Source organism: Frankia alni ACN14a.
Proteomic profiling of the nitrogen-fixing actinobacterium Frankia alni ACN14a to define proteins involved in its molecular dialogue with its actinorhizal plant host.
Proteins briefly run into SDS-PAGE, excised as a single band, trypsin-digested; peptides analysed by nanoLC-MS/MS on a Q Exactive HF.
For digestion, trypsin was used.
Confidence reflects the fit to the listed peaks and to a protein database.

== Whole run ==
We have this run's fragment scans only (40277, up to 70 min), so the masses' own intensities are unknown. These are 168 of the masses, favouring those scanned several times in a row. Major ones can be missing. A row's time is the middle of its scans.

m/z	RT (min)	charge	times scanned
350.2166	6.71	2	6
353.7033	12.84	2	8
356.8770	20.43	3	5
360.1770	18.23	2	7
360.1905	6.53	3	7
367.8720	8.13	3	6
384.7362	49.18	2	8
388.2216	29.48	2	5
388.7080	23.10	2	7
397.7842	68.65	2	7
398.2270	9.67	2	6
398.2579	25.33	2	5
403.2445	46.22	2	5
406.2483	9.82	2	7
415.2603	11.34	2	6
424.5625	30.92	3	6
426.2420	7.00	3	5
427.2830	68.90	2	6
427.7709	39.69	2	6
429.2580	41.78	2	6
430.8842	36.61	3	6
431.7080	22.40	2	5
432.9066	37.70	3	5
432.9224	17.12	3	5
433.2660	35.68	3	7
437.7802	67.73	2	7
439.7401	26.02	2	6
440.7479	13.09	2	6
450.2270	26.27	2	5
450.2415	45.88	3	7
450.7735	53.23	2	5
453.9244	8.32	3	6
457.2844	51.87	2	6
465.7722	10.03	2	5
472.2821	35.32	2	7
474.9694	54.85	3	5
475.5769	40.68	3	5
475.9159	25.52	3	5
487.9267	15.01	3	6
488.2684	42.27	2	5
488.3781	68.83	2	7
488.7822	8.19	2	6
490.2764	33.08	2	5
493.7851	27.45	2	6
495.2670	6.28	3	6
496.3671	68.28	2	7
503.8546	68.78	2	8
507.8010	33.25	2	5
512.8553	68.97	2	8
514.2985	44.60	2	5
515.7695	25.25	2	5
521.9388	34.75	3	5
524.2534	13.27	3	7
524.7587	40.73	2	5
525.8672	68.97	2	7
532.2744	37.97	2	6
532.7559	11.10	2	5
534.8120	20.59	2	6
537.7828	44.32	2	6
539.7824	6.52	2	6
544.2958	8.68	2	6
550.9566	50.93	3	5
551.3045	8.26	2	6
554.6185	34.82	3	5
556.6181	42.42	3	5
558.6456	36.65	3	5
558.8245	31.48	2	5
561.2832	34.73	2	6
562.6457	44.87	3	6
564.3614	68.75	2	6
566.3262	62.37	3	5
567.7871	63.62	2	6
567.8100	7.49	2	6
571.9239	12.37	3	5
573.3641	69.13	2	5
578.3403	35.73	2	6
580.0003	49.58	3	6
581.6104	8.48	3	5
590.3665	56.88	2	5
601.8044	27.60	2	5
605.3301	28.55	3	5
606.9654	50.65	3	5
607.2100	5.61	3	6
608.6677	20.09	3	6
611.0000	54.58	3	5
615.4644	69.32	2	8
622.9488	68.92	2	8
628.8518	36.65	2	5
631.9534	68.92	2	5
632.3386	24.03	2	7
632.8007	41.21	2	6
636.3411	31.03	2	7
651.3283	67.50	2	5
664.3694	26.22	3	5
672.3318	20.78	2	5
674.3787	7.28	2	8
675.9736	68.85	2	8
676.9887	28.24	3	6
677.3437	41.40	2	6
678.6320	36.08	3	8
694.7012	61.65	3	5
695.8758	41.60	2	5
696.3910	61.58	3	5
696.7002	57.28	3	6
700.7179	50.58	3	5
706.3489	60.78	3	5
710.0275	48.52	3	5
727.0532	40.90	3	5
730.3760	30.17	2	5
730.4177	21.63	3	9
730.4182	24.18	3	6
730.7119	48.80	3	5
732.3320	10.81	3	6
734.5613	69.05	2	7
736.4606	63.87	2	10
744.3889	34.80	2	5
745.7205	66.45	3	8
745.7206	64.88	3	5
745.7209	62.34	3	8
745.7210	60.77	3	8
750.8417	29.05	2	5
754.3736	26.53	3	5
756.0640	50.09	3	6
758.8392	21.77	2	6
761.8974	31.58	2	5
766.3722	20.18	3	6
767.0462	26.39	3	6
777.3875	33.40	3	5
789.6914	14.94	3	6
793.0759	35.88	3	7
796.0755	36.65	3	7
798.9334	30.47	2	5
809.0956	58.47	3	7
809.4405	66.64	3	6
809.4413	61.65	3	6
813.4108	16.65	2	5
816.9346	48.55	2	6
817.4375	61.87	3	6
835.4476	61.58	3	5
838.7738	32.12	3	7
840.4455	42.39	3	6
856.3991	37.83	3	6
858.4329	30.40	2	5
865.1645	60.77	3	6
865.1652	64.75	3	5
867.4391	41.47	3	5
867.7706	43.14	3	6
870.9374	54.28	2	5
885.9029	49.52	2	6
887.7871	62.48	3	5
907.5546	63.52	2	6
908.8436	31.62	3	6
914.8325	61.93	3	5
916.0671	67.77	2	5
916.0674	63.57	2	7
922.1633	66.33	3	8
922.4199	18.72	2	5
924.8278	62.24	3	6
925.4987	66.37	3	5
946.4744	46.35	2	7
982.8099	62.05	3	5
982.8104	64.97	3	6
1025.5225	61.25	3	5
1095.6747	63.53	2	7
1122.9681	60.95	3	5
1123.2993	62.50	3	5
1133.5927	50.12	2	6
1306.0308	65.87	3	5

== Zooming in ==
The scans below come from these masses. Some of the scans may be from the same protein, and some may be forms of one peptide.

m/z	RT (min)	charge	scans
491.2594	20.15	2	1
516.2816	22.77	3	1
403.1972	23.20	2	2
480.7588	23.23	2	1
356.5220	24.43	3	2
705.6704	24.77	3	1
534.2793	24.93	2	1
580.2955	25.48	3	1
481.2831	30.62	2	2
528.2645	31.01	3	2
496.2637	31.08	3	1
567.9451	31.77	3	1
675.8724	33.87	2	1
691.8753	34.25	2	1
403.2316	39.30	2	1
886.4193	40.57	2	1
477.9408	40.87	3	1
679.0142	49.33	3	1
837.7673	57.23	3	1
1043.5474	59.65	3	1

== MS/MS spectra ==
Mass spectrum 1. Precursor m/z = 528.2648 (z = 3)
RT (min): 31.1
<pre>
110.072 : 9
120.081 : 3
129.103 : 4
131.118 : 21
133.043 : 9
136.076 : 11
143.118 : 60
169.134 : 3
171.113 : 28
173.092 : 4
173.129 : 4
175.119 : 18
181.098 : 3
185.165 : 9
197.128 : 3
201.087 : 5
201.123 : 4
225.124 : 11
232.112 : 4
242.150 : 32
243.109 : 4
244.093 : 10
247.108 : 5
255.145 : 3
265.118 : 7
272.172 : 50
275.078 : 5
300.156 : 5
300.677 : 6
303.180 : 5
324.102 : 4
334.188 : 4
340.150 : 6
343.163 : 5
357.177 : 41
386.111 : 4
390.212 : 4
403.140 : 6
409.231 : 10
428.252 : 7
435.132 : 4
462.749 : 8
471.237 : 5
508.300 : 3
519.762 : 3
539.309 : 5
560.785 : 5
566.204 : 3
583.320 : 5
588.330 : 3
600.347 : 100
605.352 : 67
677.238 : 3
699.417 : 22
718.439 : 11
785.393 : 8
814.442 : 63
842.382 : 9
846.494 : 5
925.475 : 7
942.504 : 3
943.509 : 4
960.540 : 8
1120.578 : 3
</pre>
Marked peaks:
175.119  y1
272.172  y2
409.231  y3
508.300  y4
605.352  y5
303.180  y5^2+
718.439  y6
846.494  y7
960.540  y8
1120.578  y9
560.785  y9^2+
171.113  b2
300.156  b3
255.145  y2-NH3
588.330  y5-NH3
943.509  y8-NH3
143.118  a2
334.188  internal-PVH
403.140  internal-C(cam)NQ
566.204  internal-YC(cam)NQ
110.072  imm H
133.043  imm C(cam)
136.076  imm Y
Best candidate: AVEYC(cam)NQLPVHPR (confidence 0.99)
Protein: 2-isopropylmalate synthase (leuA, Q0RDJ1)

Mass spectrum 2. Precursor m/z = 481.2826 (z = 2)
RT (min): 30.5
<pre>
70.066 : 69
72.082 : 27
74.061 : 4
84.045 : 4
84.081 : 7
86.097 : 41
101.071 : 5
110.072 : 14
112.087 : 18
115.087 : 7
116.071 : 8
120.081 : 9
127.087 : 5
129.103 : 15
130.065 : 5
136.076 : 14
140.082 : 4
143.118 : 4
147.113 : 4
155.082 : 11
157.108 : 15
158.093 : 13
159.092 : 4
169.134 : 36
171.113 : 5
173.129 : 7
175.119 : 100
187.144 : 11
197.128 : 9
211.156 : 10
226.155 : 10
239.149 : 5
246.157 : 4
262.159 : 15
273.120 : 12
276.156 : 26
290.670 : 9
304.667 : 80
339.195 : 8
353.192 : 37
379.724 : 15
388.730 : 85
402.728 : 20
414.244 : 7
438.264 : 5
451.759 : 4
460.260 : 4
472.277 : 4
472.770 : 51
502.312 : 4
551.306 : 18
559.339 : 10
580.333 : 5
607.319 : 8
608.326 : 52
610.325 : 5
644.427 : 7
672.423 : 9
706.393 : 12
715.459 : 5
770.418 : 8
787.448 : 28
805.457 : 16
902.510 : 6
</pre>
Marked peaks:
175.119  y1
460.260  y4
607.319  y5
706.393  y6
805.457  y7
502.312  b4
559.339  b5
672.423  b6
787.448  b7
157.108  y1-H2O
158.093  y1-NH3
273.120  y2-NH3
239.149  b2-NH3
770.418  b7-NH3
644.427  a6
472.277  precursor-H2O^2+
472.770  precursor-NH3^2+
72.082  imm V
86.097  imm L/I
112.087  imm R-NH3
120.081  imm F
Best candidate: RVVFGLDR (confidence 0.99)
Protein: 2-isopropylmalate synthase (leuA, Q0RDJ1)

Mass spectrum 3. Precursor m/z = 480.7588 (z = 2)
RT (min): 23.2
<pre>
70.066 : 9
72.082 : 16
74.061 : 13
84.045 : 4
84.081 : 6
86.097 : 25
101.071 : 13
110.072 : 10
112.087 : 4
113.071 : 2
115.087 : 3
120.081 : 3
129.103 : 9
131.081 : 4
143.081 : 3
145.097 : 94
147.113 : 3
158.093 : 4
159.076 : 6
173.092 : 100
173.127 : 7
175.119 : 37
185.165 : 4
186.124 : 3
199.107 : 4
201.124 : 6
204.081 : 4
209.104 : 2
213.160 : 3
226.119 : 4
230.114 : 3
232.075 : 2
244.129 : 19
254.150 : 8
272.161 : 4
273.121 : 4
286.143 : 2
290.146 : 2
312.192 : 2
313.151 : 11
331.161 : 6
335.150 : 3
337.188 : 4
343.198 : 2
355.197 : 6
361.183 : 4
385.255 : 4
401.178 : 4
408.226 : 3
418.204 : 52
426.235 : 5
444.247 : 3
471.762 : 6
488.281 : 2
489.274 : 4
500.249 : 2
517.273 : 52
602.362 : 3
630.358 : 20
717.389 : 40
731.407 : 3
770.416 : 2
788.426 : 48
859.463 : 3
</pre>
Marked peaks:
175.119  y1
290.146  y2
361.183  y3
418.204  y4
517.273  y5
630.358  y6
717.389  y7
788.426  y8
859.463  y9
173.092  b2
244.129  b3
331.161  b4
444.247  b5
158.093  y1-NH3
273.121  y2-NH3
401.178  y4-NH3
500.249  y5-NH3
770.416  y8-H2O
226.119  b3-H2O
313.151  b4-H2O
426.235  b5-H2O
74.061  a1
145.097  a2
115.087  internal-AA-CO
131.081  internal-AS-CO
143.081  internal-AA
159.076  internal-AS
173.127  internal-SL-CO
185.165  internal-LV-CO
201.124  internal-SL
213.160  internal-LV
230.114  internal-AAS
254.150  internal-ASL-H2O
272.161  internal-ASL
343.198  internal-AASL
72.082  imm V
86.097  imm L/I
112.087  imm R-NH3
Best candidate: TAASLVGADR (confidence 0.99)
Protein: 2-isopropylmalate synthase (leuA, Q0RDJ1)

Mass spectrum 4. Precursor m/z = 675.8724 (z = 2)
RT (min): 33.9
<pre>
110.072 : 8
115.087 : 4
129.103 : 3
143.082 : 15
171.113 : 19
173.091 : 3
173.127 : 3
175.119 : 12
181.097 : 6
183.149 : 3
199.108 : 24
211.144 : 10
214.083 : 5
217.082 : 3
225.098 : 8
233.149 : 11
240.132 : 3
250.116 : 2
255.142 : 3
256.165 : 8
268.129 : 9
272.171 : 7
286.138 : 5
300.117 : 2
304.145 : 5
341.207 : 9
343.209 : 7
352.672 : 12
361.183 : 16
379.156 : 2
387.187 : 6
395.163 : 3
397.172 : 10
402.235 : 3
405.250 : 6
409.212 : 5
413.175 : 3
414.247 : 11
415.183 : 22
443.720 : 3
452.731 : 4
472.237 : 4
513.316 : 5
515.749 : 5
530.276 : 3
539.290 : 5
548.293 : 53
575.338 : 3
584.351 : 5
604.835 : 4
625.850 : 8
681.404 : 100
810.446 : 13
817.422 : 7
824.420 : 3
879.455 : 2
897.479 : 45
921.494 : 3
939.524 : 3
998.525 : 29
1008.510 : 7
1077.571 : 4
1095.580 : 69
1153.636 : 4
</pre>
Marked peaks:
175.119  y1
272.171  y2
343.209  y3
414.247  y4
513.316  y5
584.351  y6
681.404  y7
341.207  y7^2+
810.446  y8
897.479  y9
998.525  y10
1095.580  y11
548.293  y11^2+
604.835  y12^2+
143.082  b2
256.165  b3
255.142  y2-NH3
1077.571  y11-H2O
539.290  y11-H2O^2+
115.087  a2
171.113  internal-AV
181.097  internal-PT-H2O
183.149  internal-LP-CO
199.108  internal-PT
211.144  internal-LP
217.082  internal-SE
240.132  internal-AAP
268.129  internal-PTS-H2O
286.138  internal-PTS
415.183  internal-PTSE
Best candidate: AALPTSEPAVAAPR (confidence 0.99)
Protein: 2-isopropylmalate synthase (leuA, Q0RDJ1)

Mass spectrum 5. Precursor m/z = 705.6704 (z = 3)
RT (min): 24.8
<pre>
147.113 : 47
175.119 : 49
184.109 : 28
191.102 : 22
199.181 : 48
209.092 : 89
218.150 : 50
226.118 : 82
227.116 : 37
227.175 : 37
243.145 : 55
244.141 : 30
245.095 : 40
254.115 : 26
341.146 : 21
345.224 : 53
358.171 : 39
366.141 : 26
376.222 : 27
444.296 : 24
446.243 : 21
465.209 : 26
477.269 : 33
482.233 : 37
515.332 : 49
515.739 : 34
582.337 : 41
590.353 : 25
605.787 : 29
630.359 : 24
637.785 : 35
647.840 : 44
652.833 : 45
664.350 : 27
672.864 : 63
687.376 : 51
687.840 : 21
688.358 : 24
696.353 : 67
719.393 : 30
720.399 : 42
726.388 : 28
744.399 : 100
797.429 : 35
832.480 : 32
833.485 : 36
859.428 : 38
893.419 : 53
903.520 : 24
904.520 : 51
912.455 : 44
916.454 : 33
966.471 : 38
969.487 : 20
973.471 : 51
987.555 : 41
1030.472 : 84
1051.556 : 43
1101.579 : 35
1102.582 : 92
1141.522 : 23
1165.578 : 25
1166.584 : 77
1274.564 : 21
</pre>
Marked peaks:
175.119  y1
345.224  y3
444.296  y4
515.332  y5
630.359  y6
687.376  y7
744.399  y8
859.428  y9
916.454  y10
973.471  y11
244.141  b2
582.337  b6
726.388  b8
797.429  b9
912.455  b10
969.487  b11
1141.522  b13
227.116  b2-NH3
226.118  internal-PAG
Best candidate: SRPAGISGADGGDGGDGGDAVAVR as its M+1 isotope (confidence 0.99)
Protein: Integral membrane protein (FRAAL6427, Q0RBY0)

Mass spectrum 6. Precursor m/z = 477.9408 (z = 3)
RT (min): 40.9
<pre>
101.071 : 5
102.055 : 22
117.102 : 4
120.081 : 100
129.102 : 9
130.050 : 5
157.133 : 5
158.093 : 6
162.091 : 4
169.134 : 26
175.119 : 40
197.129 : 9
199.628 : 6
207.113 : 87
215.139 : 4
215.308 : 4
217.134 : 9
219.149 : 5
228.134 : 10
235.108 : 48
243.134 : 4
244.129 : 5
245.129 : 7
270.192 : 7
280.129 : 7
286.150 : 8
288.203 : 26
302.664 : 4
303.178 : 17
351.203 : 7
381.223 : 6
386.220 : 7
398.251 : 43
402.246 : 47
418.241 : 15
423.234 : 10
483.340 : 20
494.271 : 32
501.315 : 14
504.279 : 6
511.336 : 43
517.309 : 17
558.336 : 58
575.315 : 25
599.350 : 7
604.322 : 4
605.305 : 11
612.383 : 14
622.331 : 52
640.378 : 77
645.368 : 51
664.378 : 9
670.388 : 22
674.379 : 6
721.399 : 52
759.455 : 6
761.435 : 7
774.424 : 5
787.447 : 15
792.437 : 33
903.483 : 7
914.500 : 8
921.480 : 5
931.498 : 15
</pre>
Marked peaks:
175.119  y1
303.178  y2
402.246  y3
501.315  y4
558.336  y5
645.368  y6
792.437  y7
921.480  y8
270.192  b2
398.251  b3
199.628  b3^2+
511.336  b4
640.378  b5
787.447  b6
931.498  b8
158.093  y1-NH3
286.150  y2-NH3
774.424  y7-H2O
381.223  b3-NH3
483.340  a4
612.383  a5
759.455  a6
207.113  internal-FS-CO
215.139  internal-IE-CO
228.134  internal-VQ
235.108  internal-FS
243.134  internal-IE
244.129  internal-SGV
101.071  imm Q
102.055  imm E
120.081  imm F
Best candidate: RLQIEFSGVVQR (confidence 0.99)
Protein: 2-isopropylmalate synthase (leuA, Q0RDJ1)
Probably mixed in: LRESLAPFVTAAR (3+), giving y4 418.241, y5 517.309, b5 599.350, y6 664.378, b6 670.388, y7 761.435

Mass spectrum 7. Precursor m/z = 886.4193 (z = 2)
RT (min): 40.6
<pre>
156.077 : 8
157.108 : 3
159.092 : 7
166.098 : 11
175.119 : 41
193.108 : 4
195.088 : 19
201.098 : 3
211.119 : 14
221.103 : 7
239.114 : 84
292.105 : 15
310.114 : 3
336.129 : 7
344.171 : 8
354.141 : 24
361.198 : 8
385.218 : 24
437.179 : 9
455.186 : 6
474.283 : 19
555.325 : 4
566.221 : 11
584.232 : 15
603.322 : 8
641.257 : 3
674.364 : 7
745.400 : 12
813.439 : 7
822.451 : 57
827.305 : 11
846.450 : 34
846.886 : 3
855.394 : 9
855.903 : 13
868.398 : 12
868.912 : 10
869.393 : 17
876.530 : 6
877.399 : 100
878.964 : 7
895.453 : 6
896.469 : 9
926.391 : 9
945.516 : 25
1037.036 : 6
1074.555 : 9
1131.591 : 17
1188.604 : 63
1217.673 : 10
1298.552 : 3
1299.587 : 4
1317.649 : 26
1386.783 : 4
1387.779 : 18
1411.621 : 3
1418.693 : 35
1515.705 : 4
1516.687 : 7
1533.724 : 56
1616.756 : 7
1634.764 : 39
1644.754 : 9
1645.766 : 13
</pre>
Marked peaks:
175.119  y1
361.198  y2
474.283  y3
603.322  y4
674.364  y5
745.400  y6
846.450  y7
945.516  y8
1074.555  y9
1131.591  y10
1188.604  y11
1317.649  y12
1418.693  y13
1533.724  y14
1634.764  y15
239.114  b2
354.141  b3
455.186  b4
584.232  b5
641.257  b6
926.391  b9
1298.552  b13
1411.621  b14
157.108  y1-H2O
344.171  y2-NH3
1515.705  y14-H2O
1516.687  y14-NH3
1616.756  y15-H2O
221.103  b2-H2O
336.129  b3-H2O
437.179  b4-H2O
566.221  b5-H2O
211.119  a2
159.092  imm W
Best candidate: HTDTEGGEVTAAELWR (confidence 0.99)
Protein: 2-isopropylmalate synthase (leuA, Q0RDJ1)
Probably mixed in: RLDAVPGADRLPYSLK (2+), giving b3 385.218, b5 555.325, y7 876.530, y13 1386.783

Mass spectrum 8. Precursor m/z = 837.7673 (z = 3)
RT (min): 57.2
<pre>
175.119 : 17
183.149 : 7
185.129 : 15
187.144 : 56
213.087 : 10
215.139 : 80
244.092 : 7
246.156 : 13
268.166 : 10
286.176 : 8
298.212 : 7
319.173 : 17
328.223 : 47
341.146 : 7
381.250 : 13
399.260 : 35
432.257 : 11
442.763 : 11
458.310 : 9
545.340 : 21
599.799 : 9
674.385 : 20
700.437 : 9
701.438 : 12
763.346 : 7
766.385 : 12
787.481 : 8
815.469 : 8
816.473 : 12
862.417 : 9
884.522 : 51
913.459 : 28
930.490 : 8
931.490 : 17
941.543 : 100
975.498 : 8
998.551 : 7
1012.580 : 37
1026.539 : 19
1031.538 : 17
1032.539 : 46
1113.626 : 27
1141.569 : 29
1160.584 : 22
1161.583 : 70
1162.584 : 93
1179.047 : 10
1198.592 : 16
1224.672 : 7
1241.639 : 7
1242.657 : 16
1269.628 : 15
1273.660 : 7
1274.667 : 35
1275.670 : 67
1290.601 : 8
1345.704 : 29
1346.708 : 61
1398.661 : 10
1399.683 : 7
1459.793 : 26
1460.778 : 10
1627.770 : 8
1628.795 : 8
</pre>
Marked peaks:
175.119  y1
319.173  y3
432.257  y4
545.340  y5
674.385  y6
884.522  y8
442.763  y8^2+
941.543  y9
1012.580  y10
1113.626  y11
1242.657  y12
766.385  b6
913.459  b7
1026.539  b8
1141.569  b9
1198.592  b10
599.799  b10^2+
1269.628  b11
1398.661  b12
1627.770  b15
1224.672  y12-H2O
1160.584  b22-NH3^2+
998.551  a8
1241.639  a11
244.092  internal-DGA
268.166  internal-GPL
Best candidate: IFRGEYFLDGAETAGPLELLGSR (confidence 0.99)
Protein: 2-isopropylmalate synthase (leuA, Q0RDJ1)
Probably mixed in: TLLAIETDDLELVAR (2+), giving b2 215.139, y2 246.156, b3 328.223, b4 399.260, y4 458.310, y6 700.437, y8 930.490, y9 1031.538, y11 1273.660

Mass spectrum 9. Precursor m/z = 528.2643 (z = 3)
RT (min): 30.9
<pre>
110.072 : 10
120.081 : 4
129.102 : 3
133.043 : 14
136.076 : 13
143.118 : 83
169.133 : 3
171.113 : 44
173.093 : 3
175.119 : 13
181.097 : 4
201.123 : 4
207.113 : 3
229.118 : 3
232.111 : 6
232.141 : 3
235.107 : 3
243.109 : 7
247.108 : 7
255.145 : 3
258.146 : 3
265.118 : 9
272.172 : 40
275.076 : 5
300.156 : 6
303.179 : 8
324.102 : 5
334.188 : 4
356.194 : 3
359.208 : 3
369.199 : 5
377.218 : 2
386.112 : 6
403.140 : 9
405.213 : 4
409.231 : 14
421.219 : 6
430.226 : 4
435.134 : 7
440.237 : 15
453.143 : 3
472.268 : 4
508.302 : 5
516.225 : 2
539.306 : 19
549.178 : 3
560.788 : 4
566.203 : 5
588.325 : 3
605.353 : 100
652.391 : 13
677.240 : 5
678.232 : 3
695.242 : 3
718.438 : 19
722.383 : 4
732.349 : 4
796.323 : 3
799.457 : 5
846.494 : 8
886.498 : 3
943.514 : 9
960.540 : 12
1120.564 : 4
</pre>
The same precursor as scan 1 and at about the same time. Recurring here: scan 1's y4, y5, y5^2+, y6, y7, y8, y9 and y9^2+.
Marked peaks:
175.119  y1
272.172  y2
409.231  y3
508.302  y4
605.353  y5
303.179  y5^2+
718.438  y6
846.494  y7
960.540  y8
1120.564  y9
560.788  y9^2+
171.113  b2
300.156  b3
255.145  y2-NH3
588.325  y5-NH3
943.514  y8-NH3
143.118  a2
201.123  internal-VE-CO
229.118  internal-VE
243.109  internal-NQ
324.102  internal-YC(cam)
334.188  internal-PVH
356.194  internal-NQL
403.140  internal-C(cam)NQ
435.134  internal-EYC(cam)-H2O
453.143  internal-EYC(cam)
516.225  internal-C(cam)NQL
566.203  internal-YC(cam)NQ
110.072  imm H
133.043  imm C(cam)
136.076  imm Y
Best candidate: AVEYC(cam)NQLPVHPR (confidence 0.99)
Protein: 2-isopropylmalate synthase (leuA, Q0RDJ1)
Probably mixed in: LGSFLVAHGR (2+), giving y2 232.141, b3 258.146, y3 369.199, b4 405.213, y4 440.237, y5 539.306, y6 652.391, y7 799.457

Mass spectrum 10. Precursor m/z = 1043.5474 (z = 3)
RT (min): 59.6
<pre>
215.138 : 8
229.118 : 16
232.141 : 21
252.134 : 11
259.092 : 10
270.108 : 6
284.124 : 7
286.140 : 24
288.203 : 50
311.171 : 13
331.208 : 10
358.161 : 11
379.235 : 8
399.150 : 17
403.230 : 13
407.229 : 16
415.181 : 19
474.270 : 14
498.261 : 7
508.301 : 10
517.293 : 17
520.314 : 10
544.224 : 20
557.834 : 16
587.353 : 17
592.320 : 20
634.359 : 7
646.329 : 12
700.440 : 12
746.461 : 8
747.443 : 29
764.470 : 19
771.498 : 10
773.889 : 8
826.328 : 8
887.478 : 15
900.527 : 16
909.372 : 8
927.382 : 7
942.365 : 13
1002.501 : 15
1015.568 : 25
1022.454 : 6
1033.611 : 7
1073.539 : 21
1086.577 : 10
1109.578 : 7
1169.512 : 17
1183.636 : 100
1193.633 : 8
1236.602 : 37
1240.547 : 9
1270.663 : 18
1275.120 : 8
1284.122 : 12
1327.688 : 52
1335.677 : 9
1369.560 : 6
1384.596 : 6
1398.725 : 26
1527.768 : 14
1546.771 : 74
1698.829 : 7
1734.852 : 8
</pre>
Marked peaks:
232.141  y2
331.208  y3
517.293  y4
646.329  y5
887.478  y7
1002.501  y8
1073.539  y9
1236.602  y10
1335.677  y11
1546.771  y13
773.889  y13^2+
1734.852  y15
764.470  b7
1033.611  b10
407.229  b4-NH3
520.314  b5-NH3
634.359  b6-NH3
746.461  b7-H2O
747.443  b7-NH3
286.140  internal-STP
311.171  internal-PNV
498.261  internal-PATVE
Best candidate: QPVVLNLPATVEMSTPNVYADQIEWVGR as its M+2 isotope (confidence 0.90)
Protein: 2-isopropylmalate synthase (leuA, Q0RDJ1)

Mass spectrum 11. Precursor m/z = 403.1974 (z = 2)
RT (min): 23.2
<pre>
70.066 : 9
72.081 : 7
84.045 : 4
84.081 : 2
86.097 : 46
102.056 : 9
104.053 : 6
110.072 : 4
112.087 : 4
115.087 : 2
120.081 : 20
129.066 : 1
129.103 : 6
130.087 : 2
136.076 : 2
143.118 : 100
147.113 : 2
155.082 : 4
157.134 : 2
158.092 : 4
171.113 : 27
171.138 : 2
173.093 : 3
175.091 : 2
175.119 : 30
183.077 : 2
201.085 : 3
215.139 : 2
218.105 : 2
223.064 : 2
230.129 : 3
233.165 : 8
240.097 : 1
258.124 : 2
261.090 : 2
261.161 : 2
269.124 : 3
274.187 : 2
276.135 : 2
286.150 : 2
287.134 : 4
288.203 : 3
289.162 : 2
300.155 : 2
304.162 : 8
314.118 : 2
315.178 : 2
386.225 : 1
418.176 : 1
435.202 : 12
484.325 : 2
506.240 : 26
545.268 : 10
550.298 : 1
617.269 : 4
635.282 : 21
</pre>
Marked peaks:
175.119  y1
304.162  y2
435.202  y3
506.240  y4
635.282  y5
171.113  b2
300.155  b3
158.092  y1-NH3
286.150  y2-H2O
287.134  y2-NH3
418.176  y3-NH3
617.269  y5-H2O
143.118  a2
261.090  internal-ME
84.045  imm E-H2O
86.097  imm L/I
102.056  imm E
104.053  imm M
112.087  imm R-NH3
Best candidate: GLEAMER (confidence 0.99)
Protein: 2-isopropylmalate synthase (leuA, Q0RDJ1)

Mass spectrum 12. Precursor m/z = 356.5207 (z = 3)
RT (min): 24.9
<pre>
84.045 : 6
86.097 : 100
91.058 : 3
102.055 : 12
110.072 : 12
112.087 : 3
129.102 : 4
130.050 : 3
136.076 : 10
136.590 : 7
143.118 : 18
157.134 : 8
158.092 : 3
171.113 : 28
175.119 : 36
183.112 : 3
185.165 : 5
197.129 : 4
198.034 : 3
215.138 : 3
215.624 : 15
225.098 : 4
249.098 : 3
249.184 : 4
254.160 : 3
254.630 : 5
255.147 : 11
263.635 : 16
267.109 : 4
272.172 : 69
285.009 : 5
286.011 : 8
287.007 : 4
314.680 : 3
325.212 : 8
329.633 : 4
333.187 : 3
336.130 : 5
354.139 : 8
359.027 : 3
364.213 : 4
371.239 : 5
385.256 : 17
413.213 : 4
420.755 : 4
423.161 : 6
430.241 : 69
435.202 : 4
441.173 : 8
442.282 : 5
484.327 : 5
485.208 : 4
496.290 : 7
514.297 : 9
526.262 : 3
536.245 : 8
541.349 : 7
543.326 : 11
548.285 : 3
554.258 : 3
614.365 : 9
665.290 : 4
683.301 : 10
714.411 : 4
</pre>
Marked peaks:
175.119  y1
272.172  y2
136.590  y2^2+
385.256  y3
514.297  y4
714.411  y6
354.139  b3
441.173  b4
554.258  b5
683.301  b6
158.092  y1-NH3
254.160  y2-H2O
255.147  y2-NH3
496.290  y4-H2O
336.130  b3-H2O
423.161  b4-H2O
536.245  b5-H2O
665.290  b6-H2O
526.262  a5
225.098  internal-HS
249.098  internal-EH-H2O
267.109  internal-EH
84.045  imm E-H2O
86.097  imm L/I
102.055  imm E
110.072  imm H
112.087  imm R-NH3
Best candidate: SEHSLELPR (confidence 0.99)
Protein: 2-isopropylmalate synthase (leuA, Q0RDJ1)

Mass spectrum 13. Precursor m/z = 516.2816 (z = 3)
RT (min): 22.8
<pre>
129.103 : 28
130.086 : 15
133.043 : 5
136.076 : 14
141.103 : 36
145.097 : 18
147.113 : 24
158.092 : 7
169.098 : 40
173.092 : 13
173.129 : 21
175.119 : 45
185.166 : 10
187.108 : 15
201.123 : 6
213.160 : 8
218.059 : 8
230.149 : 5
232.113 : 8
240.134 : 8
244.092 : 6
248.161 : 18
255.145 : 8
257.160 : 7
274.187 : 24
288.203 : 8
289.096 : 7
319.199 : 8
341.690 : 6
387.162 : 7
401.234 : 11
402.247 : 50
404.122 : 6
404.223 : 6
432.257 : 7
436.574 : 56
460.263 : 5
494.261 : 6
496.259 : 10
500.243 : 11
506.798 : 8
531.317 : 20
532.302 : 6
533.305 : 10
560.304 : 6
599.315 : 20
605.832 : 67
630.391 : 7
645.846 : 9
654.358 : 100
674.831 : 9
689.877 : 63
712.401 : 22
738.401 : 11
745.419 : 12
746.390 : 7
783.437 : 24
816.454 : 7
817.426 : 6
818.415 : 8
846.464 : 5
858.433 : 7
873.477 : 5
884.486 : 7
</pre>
Marked peaks:
175.119  y1
858.433  y8
605.832  y11^2+
654.358  y12^2+
436.574  y12^3+
689.877  y13^2+
738.401  y14^2+
169.098  b2
240.134  b3
533.305  b6
158.092  y1-NH3
255.145  y2-NH3
645.846  y12-NH3^2+
141.103  a2
Best candidate: APAPPVRPESSSVPR (confidence 0.99)
Protein: Integral membrane protein (FRAAL6427, Q0RBY0)
Probably mixed in: RDDIVLATK (2+), giving y1 147.113, y2 248.161, y3 319.199, b3 387.162, b5 599.315, b6 712.401, b7 783.437, b8 884.486

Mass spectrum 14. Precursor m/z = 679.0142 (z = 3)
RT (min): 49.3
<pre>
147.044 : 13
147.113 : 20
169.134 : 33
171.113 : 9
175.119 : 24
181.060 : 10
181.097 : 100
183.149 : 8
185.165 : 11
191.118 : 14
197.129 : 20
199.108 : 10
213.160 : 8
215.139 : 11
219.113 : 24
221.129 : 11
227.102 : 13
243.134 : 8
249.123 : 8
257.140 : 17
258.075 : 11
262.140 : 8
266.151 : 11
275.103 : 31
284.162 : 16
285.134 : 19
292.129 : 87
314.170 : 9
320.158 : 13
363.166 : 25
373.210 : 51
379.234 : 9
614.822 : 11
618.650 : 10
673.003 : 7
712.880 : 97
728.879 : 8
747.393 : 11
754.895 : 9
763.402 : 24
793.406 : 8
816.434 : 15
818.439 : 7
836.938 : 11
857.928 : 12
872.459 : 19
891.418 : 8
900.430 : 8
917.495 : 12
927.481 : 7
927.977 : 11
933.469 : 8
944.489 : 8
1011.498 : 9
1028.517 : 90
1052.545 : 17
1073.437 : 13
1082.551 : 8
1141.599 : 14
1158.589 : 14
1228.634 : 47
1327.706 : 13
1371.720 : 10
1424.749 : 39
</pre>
Marked peaks:
147.113  y1
373.210  y3
816.434  y6
1028.517  y8
1141.599  y9
1228.634  y10
614.822  y10^2+
1327.706  y11
1424.749  y12
712.880  y12^2+
763.402  y13^2+
836.938  y14^2+
872.459  y15^2+
292.129  b2
363.166  b3
1011.498  y8-NH3
754.895  y13-NH3^2+
927.481  y16-H2O^2+
927.977  y16-NH3^2+
275.103  b2-NH3
673.003  precursor-H2O^3+
169.134  internal-PV-CO
171.113  internal-TP-CO
181.097  internal-TP-H2O
191.118  internal-AF-CO
197.129  internal-PV
199.108  internal-TP
219.113  internal-AF
221.129  internal-FT-CO
227.102  internal-PE
249.123  internal-FT
266.151  internal-PVS-H2O
284.162  internal-PVS
320.158  internal-AFT
Best candidate: YQAFTPVSLPDRTWPEK (confidence 0.99)
Protein: 2-isopropylmalate synthase (leuA, Q0RDJ1)

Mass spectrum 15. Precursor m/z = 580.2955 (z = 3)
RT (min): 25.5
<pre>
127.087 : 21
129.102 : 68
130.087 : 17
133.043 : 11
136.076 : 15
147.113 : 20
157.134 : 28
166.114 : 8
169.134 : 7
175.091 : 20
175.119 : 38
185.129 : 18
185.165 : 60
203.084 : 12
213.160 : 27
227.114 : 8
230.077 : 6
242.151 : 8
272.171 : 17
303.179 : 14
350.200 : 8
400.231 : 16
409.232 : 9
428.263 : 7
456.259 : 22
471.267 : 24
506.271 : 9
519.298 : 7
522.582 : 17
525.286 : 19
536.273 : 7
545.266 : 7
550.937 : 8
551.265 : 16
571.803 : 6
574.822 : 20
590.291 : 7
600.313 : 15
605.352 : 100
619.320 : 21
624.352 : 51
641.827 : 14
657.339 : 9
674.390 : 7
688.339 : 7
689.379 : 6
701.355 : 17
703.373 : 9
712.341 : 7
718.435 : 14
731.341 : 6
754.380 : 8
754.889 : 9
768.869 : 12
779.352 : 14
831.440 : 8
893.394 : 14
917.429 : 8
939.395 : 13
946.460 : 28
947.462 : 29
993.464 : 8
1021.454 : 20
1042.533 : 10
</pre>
Compared with scan 1, the neutral mass is about 156.09 Da heavier. Recurring here: scan 1's y1, y2, y3, y5, y5^2+ and y6. Shifted by that mass: that scan's b3 to 456.259 (b4 here).
Marked peaks:
175.119  y1
272.171  y2
409.232  y3
605.352  y5
303.179  y5^2+
718.435  y6
456.259  b4
619.320  b5
779.352  b6
893.394  b7
1021.454  b8
428.263  a4
993.464  a8
133.043  imm C(cam)
136.076  imm Y
Best candidate: RAVEYC(cam)NQLPVHPR (confidence 0.90)
Protein: 2-isopropylmalate synthase (leuA, Q0RDJ1)

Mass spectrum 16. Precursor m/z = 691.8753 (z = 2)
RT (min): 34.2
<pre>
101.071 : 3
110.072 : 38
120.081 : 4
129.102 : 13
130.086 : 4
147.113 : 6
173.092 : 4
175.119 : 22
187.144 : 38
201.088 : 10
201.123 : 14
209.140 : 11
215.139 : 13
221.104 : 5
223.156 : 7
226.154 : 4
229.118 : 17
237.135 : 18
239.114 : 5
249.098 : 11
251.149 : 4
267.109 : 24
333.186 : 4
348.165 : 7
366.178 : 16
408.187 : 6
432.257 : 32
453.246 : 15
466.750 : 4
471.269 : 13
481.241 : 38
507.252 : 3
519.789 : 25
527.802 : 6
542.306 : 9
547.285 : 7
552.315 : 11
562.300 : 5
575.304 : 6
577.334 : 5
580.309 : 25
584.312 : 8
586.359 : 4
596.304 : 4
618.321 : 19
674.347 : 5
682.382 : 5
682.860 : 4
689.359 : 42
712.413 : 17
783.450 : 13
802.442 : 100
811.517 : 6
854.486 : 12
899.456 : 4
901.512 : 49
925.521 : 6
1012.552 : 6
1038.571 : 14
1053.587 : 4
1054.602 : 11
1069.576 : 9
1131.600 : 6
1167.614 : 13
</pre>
Marked peaks:
175.119  y1
471.269  y4
542.306  y5
712.413  y7
783.450  y8
854.486  y9
925.521  y10
1012.552  y11
1069.576  y12
201.088  b2
173.092  a2
101.071  imm Q
Best candidate: AELGSAAAGLAPAQR (confidence 0.90)
Protein: Integral membrane protein (FRAAL6427, Q0RBY0)
Probably mixed in: TIEHVLAADVSAR (2+), giving b2 215.139, y3 333.186, y4 432.257, b4 481.241, y5 547.285, b5 580.309, y6 618.321, y7 689.359, y8 802.442, y9 901.512, y10 1038.571, y11 1167.614

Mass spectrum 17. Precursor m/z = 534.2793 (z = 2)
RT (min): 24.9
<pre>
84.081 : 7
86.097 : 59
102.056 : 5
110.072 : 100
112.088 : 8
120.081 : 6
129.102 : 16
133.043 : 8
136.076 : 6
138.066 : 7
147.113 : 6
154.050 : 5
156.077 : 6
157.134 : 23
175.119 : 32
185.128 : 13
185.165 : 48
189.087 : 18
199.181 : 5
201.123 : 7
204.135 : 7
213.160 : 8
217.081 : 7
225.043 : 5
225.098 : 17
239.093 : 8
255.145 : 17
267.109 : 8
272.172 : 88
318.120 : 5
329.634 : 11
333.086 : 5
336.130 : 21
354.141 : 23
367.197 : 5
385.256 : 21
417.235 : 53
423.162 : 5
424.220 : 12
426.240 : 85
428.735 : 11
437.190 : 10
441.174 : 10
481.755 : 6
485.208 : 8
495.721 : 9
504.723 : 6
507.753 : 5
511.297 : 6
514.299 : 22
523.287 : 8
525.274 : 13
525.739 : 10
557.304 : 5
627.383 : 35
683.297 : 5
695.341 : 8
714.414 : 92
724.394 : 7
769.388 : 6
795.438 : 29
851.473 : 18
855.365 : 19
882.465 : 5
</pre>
The same neutral mass as scan 12, at another charge and at about the same time. Recurring here: that scan's b3, b4, b6, y1, y2, y3, y4 and y6.
Marked peaks:
175.119  y1
272.172  y2
385.256  y3
514.299  y4
627.383  y5
714.414  y6
851.473  y7
426.240  y7^2+
217.081  b2
354.141  b3
441.174  b4
683.297  b6
255.145  y2-NH3
417.235  y7-H2O^2+
481.755  y8-H2O^2+
336.130  b3-H2O
423.162  b4-H2O
189.087  a2
525.274  precursor-H2O^2+
201.123  internal-SL
225.098  internal-HS
267.109  internal-EH
86.097  imm L/I
102.056  imm E
110.072  imm H
112.088  imm R-NH3
Best candidate: SEHSLELPR (confidence 0.99)
Protein: 2-isopropylmalate synthase (leuA, Q0RDJ1)

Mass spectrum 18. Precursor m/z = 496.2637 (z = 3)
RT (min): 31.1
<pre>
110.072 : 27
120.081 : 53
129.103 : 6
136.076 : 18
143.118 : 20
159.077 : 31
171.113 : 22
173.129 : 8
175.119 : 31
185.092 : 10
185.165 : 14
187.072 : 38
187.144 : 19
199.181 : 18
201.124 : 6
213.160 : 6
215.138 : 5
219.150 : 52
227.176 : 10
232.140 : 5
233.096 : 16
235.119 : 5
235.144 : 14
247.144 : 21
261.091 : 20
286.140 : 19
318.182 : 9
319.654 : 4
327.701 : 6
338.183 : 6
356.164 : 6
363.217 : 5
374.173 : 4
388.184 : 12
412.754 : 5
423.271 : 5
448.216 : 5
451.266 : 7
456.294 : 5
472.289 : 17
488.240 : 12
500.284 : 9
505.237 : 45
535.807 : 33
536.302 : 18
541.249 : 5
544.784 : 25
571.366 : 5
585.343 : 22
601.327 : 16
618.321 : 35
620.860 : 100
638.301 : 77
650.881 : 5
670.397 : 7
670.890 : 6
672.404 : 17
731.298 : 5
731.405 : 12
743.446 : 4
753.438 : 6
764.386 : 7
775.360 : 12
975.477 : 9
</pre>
Marked peaks:
175.119  y1
541.249  y4
638.301  y5
319.654  y5^2+
775.360  y6
388.184  y6^2+
975.477  y8
488.240  y8^2+
544.784  y9^2+
601.327  y10^2+
187.072  b2
286.140  b3
159.077  a2
338.183  internal-SLH
451.266  internal-LSLH
110.072  imm H
Best candidate: DAVILSLHPHNDR (confidence 0.99)
Protein: 2-isopropylmalate synthase (leuA, Q0RDJ1)

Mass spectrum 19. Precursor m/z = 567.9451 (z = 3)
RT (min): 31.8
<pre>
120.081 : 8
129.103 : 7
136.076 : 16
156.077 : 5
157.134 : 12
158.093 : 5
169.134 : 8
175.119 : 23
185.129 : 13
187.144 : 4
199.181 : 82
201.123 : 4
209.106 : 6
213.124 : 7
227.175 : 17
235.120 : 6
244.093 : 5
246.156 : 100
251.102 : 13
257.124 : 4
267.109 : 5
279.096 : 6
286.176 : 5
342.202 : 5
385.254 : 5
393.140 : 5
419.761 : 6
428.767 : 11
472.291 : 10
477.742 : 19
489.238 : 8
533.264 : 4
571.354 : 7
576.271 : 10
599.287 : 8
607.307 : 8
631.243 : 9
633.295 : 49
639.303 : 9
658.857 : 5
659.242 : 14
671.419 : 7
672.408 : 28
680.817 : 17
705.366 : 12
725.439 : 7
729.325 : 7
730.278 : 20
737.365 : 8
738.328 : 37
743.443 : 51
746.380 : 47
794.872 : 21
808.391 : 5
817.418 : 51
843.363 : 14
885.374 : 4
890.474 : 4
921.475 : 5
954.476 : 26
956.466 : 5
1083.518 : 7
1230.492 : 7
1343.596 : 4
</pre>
Marked peaks:
175.119  y1
246.156  y2
489.238  y5
576.271  y6
633.295  y7
746.380  y8
817.418  y9
954.476  y10
477.742  y10^2+
1083.518  y11
599.287  y12^2+
680.817  y13^2+
738.328  y14^2+
794.872  y15^2+
227.175  b2
342.202  b3
158.093  y1-NH3
1343.596  y13-NH3
729.325  y14-H2O^2+
199.181  a2
157.134  internal-AL-CO
185.129  internal-AL
209.106  internal-HA
244.093  internal-NE
251.102  internal-DY-CO
267.109  internal-EH
279.096  internal-DY
393.140  internal-DYN
136.076  imm Y
Best candidate: ILDYNEHALGSGADAR (confidence 0.99)
Protein: 2-isopropylmalate synthase (leuA, Q0RDJ1)

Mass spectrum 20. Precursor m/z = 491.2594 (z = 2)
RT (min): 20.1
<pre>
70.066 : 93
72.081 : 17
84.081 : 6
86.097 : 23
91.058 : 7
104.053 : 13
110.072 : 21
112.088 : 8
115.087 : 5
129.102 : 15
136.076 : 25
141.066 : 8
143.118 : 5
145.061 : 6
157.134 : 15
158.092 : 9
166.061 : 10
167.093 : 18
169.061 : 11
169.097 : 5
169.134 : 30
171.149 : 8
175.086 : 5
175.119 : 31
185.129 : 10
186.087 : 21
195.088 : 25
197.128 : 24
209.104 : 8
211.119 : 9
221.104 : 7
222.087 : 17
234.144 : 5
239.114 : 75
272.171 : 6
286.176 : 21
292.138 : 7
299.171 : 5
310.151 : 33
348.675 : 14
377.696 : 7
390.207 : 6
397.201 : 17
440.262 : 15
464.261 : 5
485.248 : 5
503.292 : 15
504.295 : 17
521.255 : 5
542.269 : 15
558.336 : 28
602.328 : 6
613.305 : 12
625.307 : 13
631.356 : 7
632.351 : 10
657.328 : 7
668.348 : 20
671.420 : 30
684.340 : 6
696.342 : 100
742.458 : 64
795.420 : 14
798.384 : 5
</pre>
Marked peaks:
286.176  y3
625.307  b7
696.342  b8
348.675  b8^2+
397.201  b9^2+
145.061  a2
668.348  a8
70.066  imm P
72.081  imm V
112.088  imm R-NH3
Best candidate: DGGRPAAAPVA (confidence 0.90)
Protein: 2-isopropylmalate synthase (leuA, Q0RDJ1)
Probably mixed in: THALGLAAAR (2+), giving y1 175.119, b2 239.114, b3 310.151, y6 558.336, y7 671.420, y8 742.458

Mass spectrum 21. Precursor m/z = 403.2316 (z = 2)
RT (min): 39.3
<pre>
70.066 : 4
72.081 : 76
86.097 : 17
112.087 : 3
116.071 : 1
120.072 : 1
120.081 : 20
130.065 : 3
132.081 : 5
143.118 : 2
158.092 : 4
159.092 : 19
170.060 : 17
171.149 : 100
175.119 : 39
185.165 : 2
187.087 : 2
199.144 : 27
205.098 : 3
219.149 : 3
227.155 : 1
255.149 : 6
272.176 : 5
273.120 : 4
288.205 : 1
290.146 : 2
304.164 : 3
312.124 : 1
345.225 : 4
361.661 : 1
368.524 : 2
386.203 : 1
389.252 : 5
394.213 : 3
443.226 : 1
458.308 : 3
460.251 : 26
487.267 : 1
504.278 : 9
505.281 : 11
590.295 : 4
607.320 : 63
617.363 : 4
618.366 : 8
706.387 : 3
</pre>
Relative to scan 2, the neutral mass is about 156.10 Da lighter. The peaks in common include that scan's y1, y4, y5 and y6.
Marked peaks:
175.119  y1
290.146  y2
460.251  y4
607.320  y5
304.164  y5^2+
706.387  y6
199.144  b2
158.092  y1-NH3
273.120  y2-NH3
386.203  y3-NH3
443.226  y4-NH3
590.295  y5-NH3
171.149  a2
205.098  internal-FG
72.081  imm V
86.097  imm L/I
112.087  imm R-NH3
120.081  imm F
Best candidate: VVFGLDR (confidence 0.99)
Protein: 2-isopropylmalate synthase (leuA, Q0RDJ1)

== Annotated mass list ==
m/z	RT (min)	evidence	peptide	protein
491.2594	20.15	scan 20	DGGRPAAAPVA	leuA
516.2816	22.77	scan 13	APAPPVRPESSSVPR	Integral membrane protein (Q0RBY0)
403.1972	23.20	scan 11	GLEAMER	leuA
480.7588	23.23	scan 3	TAASLVGADR	leuA
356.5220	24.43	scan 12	SEHSLELPR	leuA
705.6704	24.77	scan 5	SRPAGISGADGGDGGDGGDAVAVR as its M+1 isotope	Integral membrane protein (Q0RBY0)
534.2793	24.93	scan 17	SEHSLELPR	leuA
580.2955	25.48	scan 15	RAVEYC(cam)NQLPVHPR	leuA
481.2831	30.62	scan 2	RVVFGLDR	leuA
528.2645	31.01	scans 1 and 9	AVEYC(cam)NQLPVHPR	leuA
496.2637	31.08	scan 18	DAVILSLHPHNDR	leuA
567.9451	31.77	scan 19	ILDYNEHALGSGADAR	leuA
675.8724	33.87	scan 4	AALPTSEPAVAAPR	leuA
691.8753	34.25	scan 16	AELGSAAAGLAPAQR	Integral membrane protein (Q0RBY0)
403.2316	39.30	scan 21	VVFGLDR	leuA
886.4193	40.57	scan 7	HTDTEGGEVTAAELWR	leuA
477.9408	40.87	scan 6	RLQIEFSGVVQR	leuA
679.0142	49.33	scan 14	YQAFTPVSLPDRTWPEK	leuA
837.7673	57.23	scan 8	IFRGEYFLDGAETAGPLELLGSR	leuA
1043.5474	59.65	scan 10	QPVVLNLPATVEMSTPNVYADQIEWVGR as its M+2 isotope	leuA

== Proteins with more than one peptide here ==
- Scans 1, 2, 3, 4, 6, 7, 8, 9, 10, 11, 12, 14, 15, 17, 18, 19, 20 and 21: 16 peptides of 2-isopropylmalate synthase (leuA, Q0RDJ1). These scans cover residues 24-40, 128-137, 152-159, 220-247, 253-265, 325-338, 361-367, 410-469, 517-532 and 575-599 of its 599 residues.
- Scans 5, 13 and 16: 3 peptides of Integral membrane protein (FRAAL6427, Q0RBY0). These scans cover residues 373-396 and 779-808 of its 834 residues.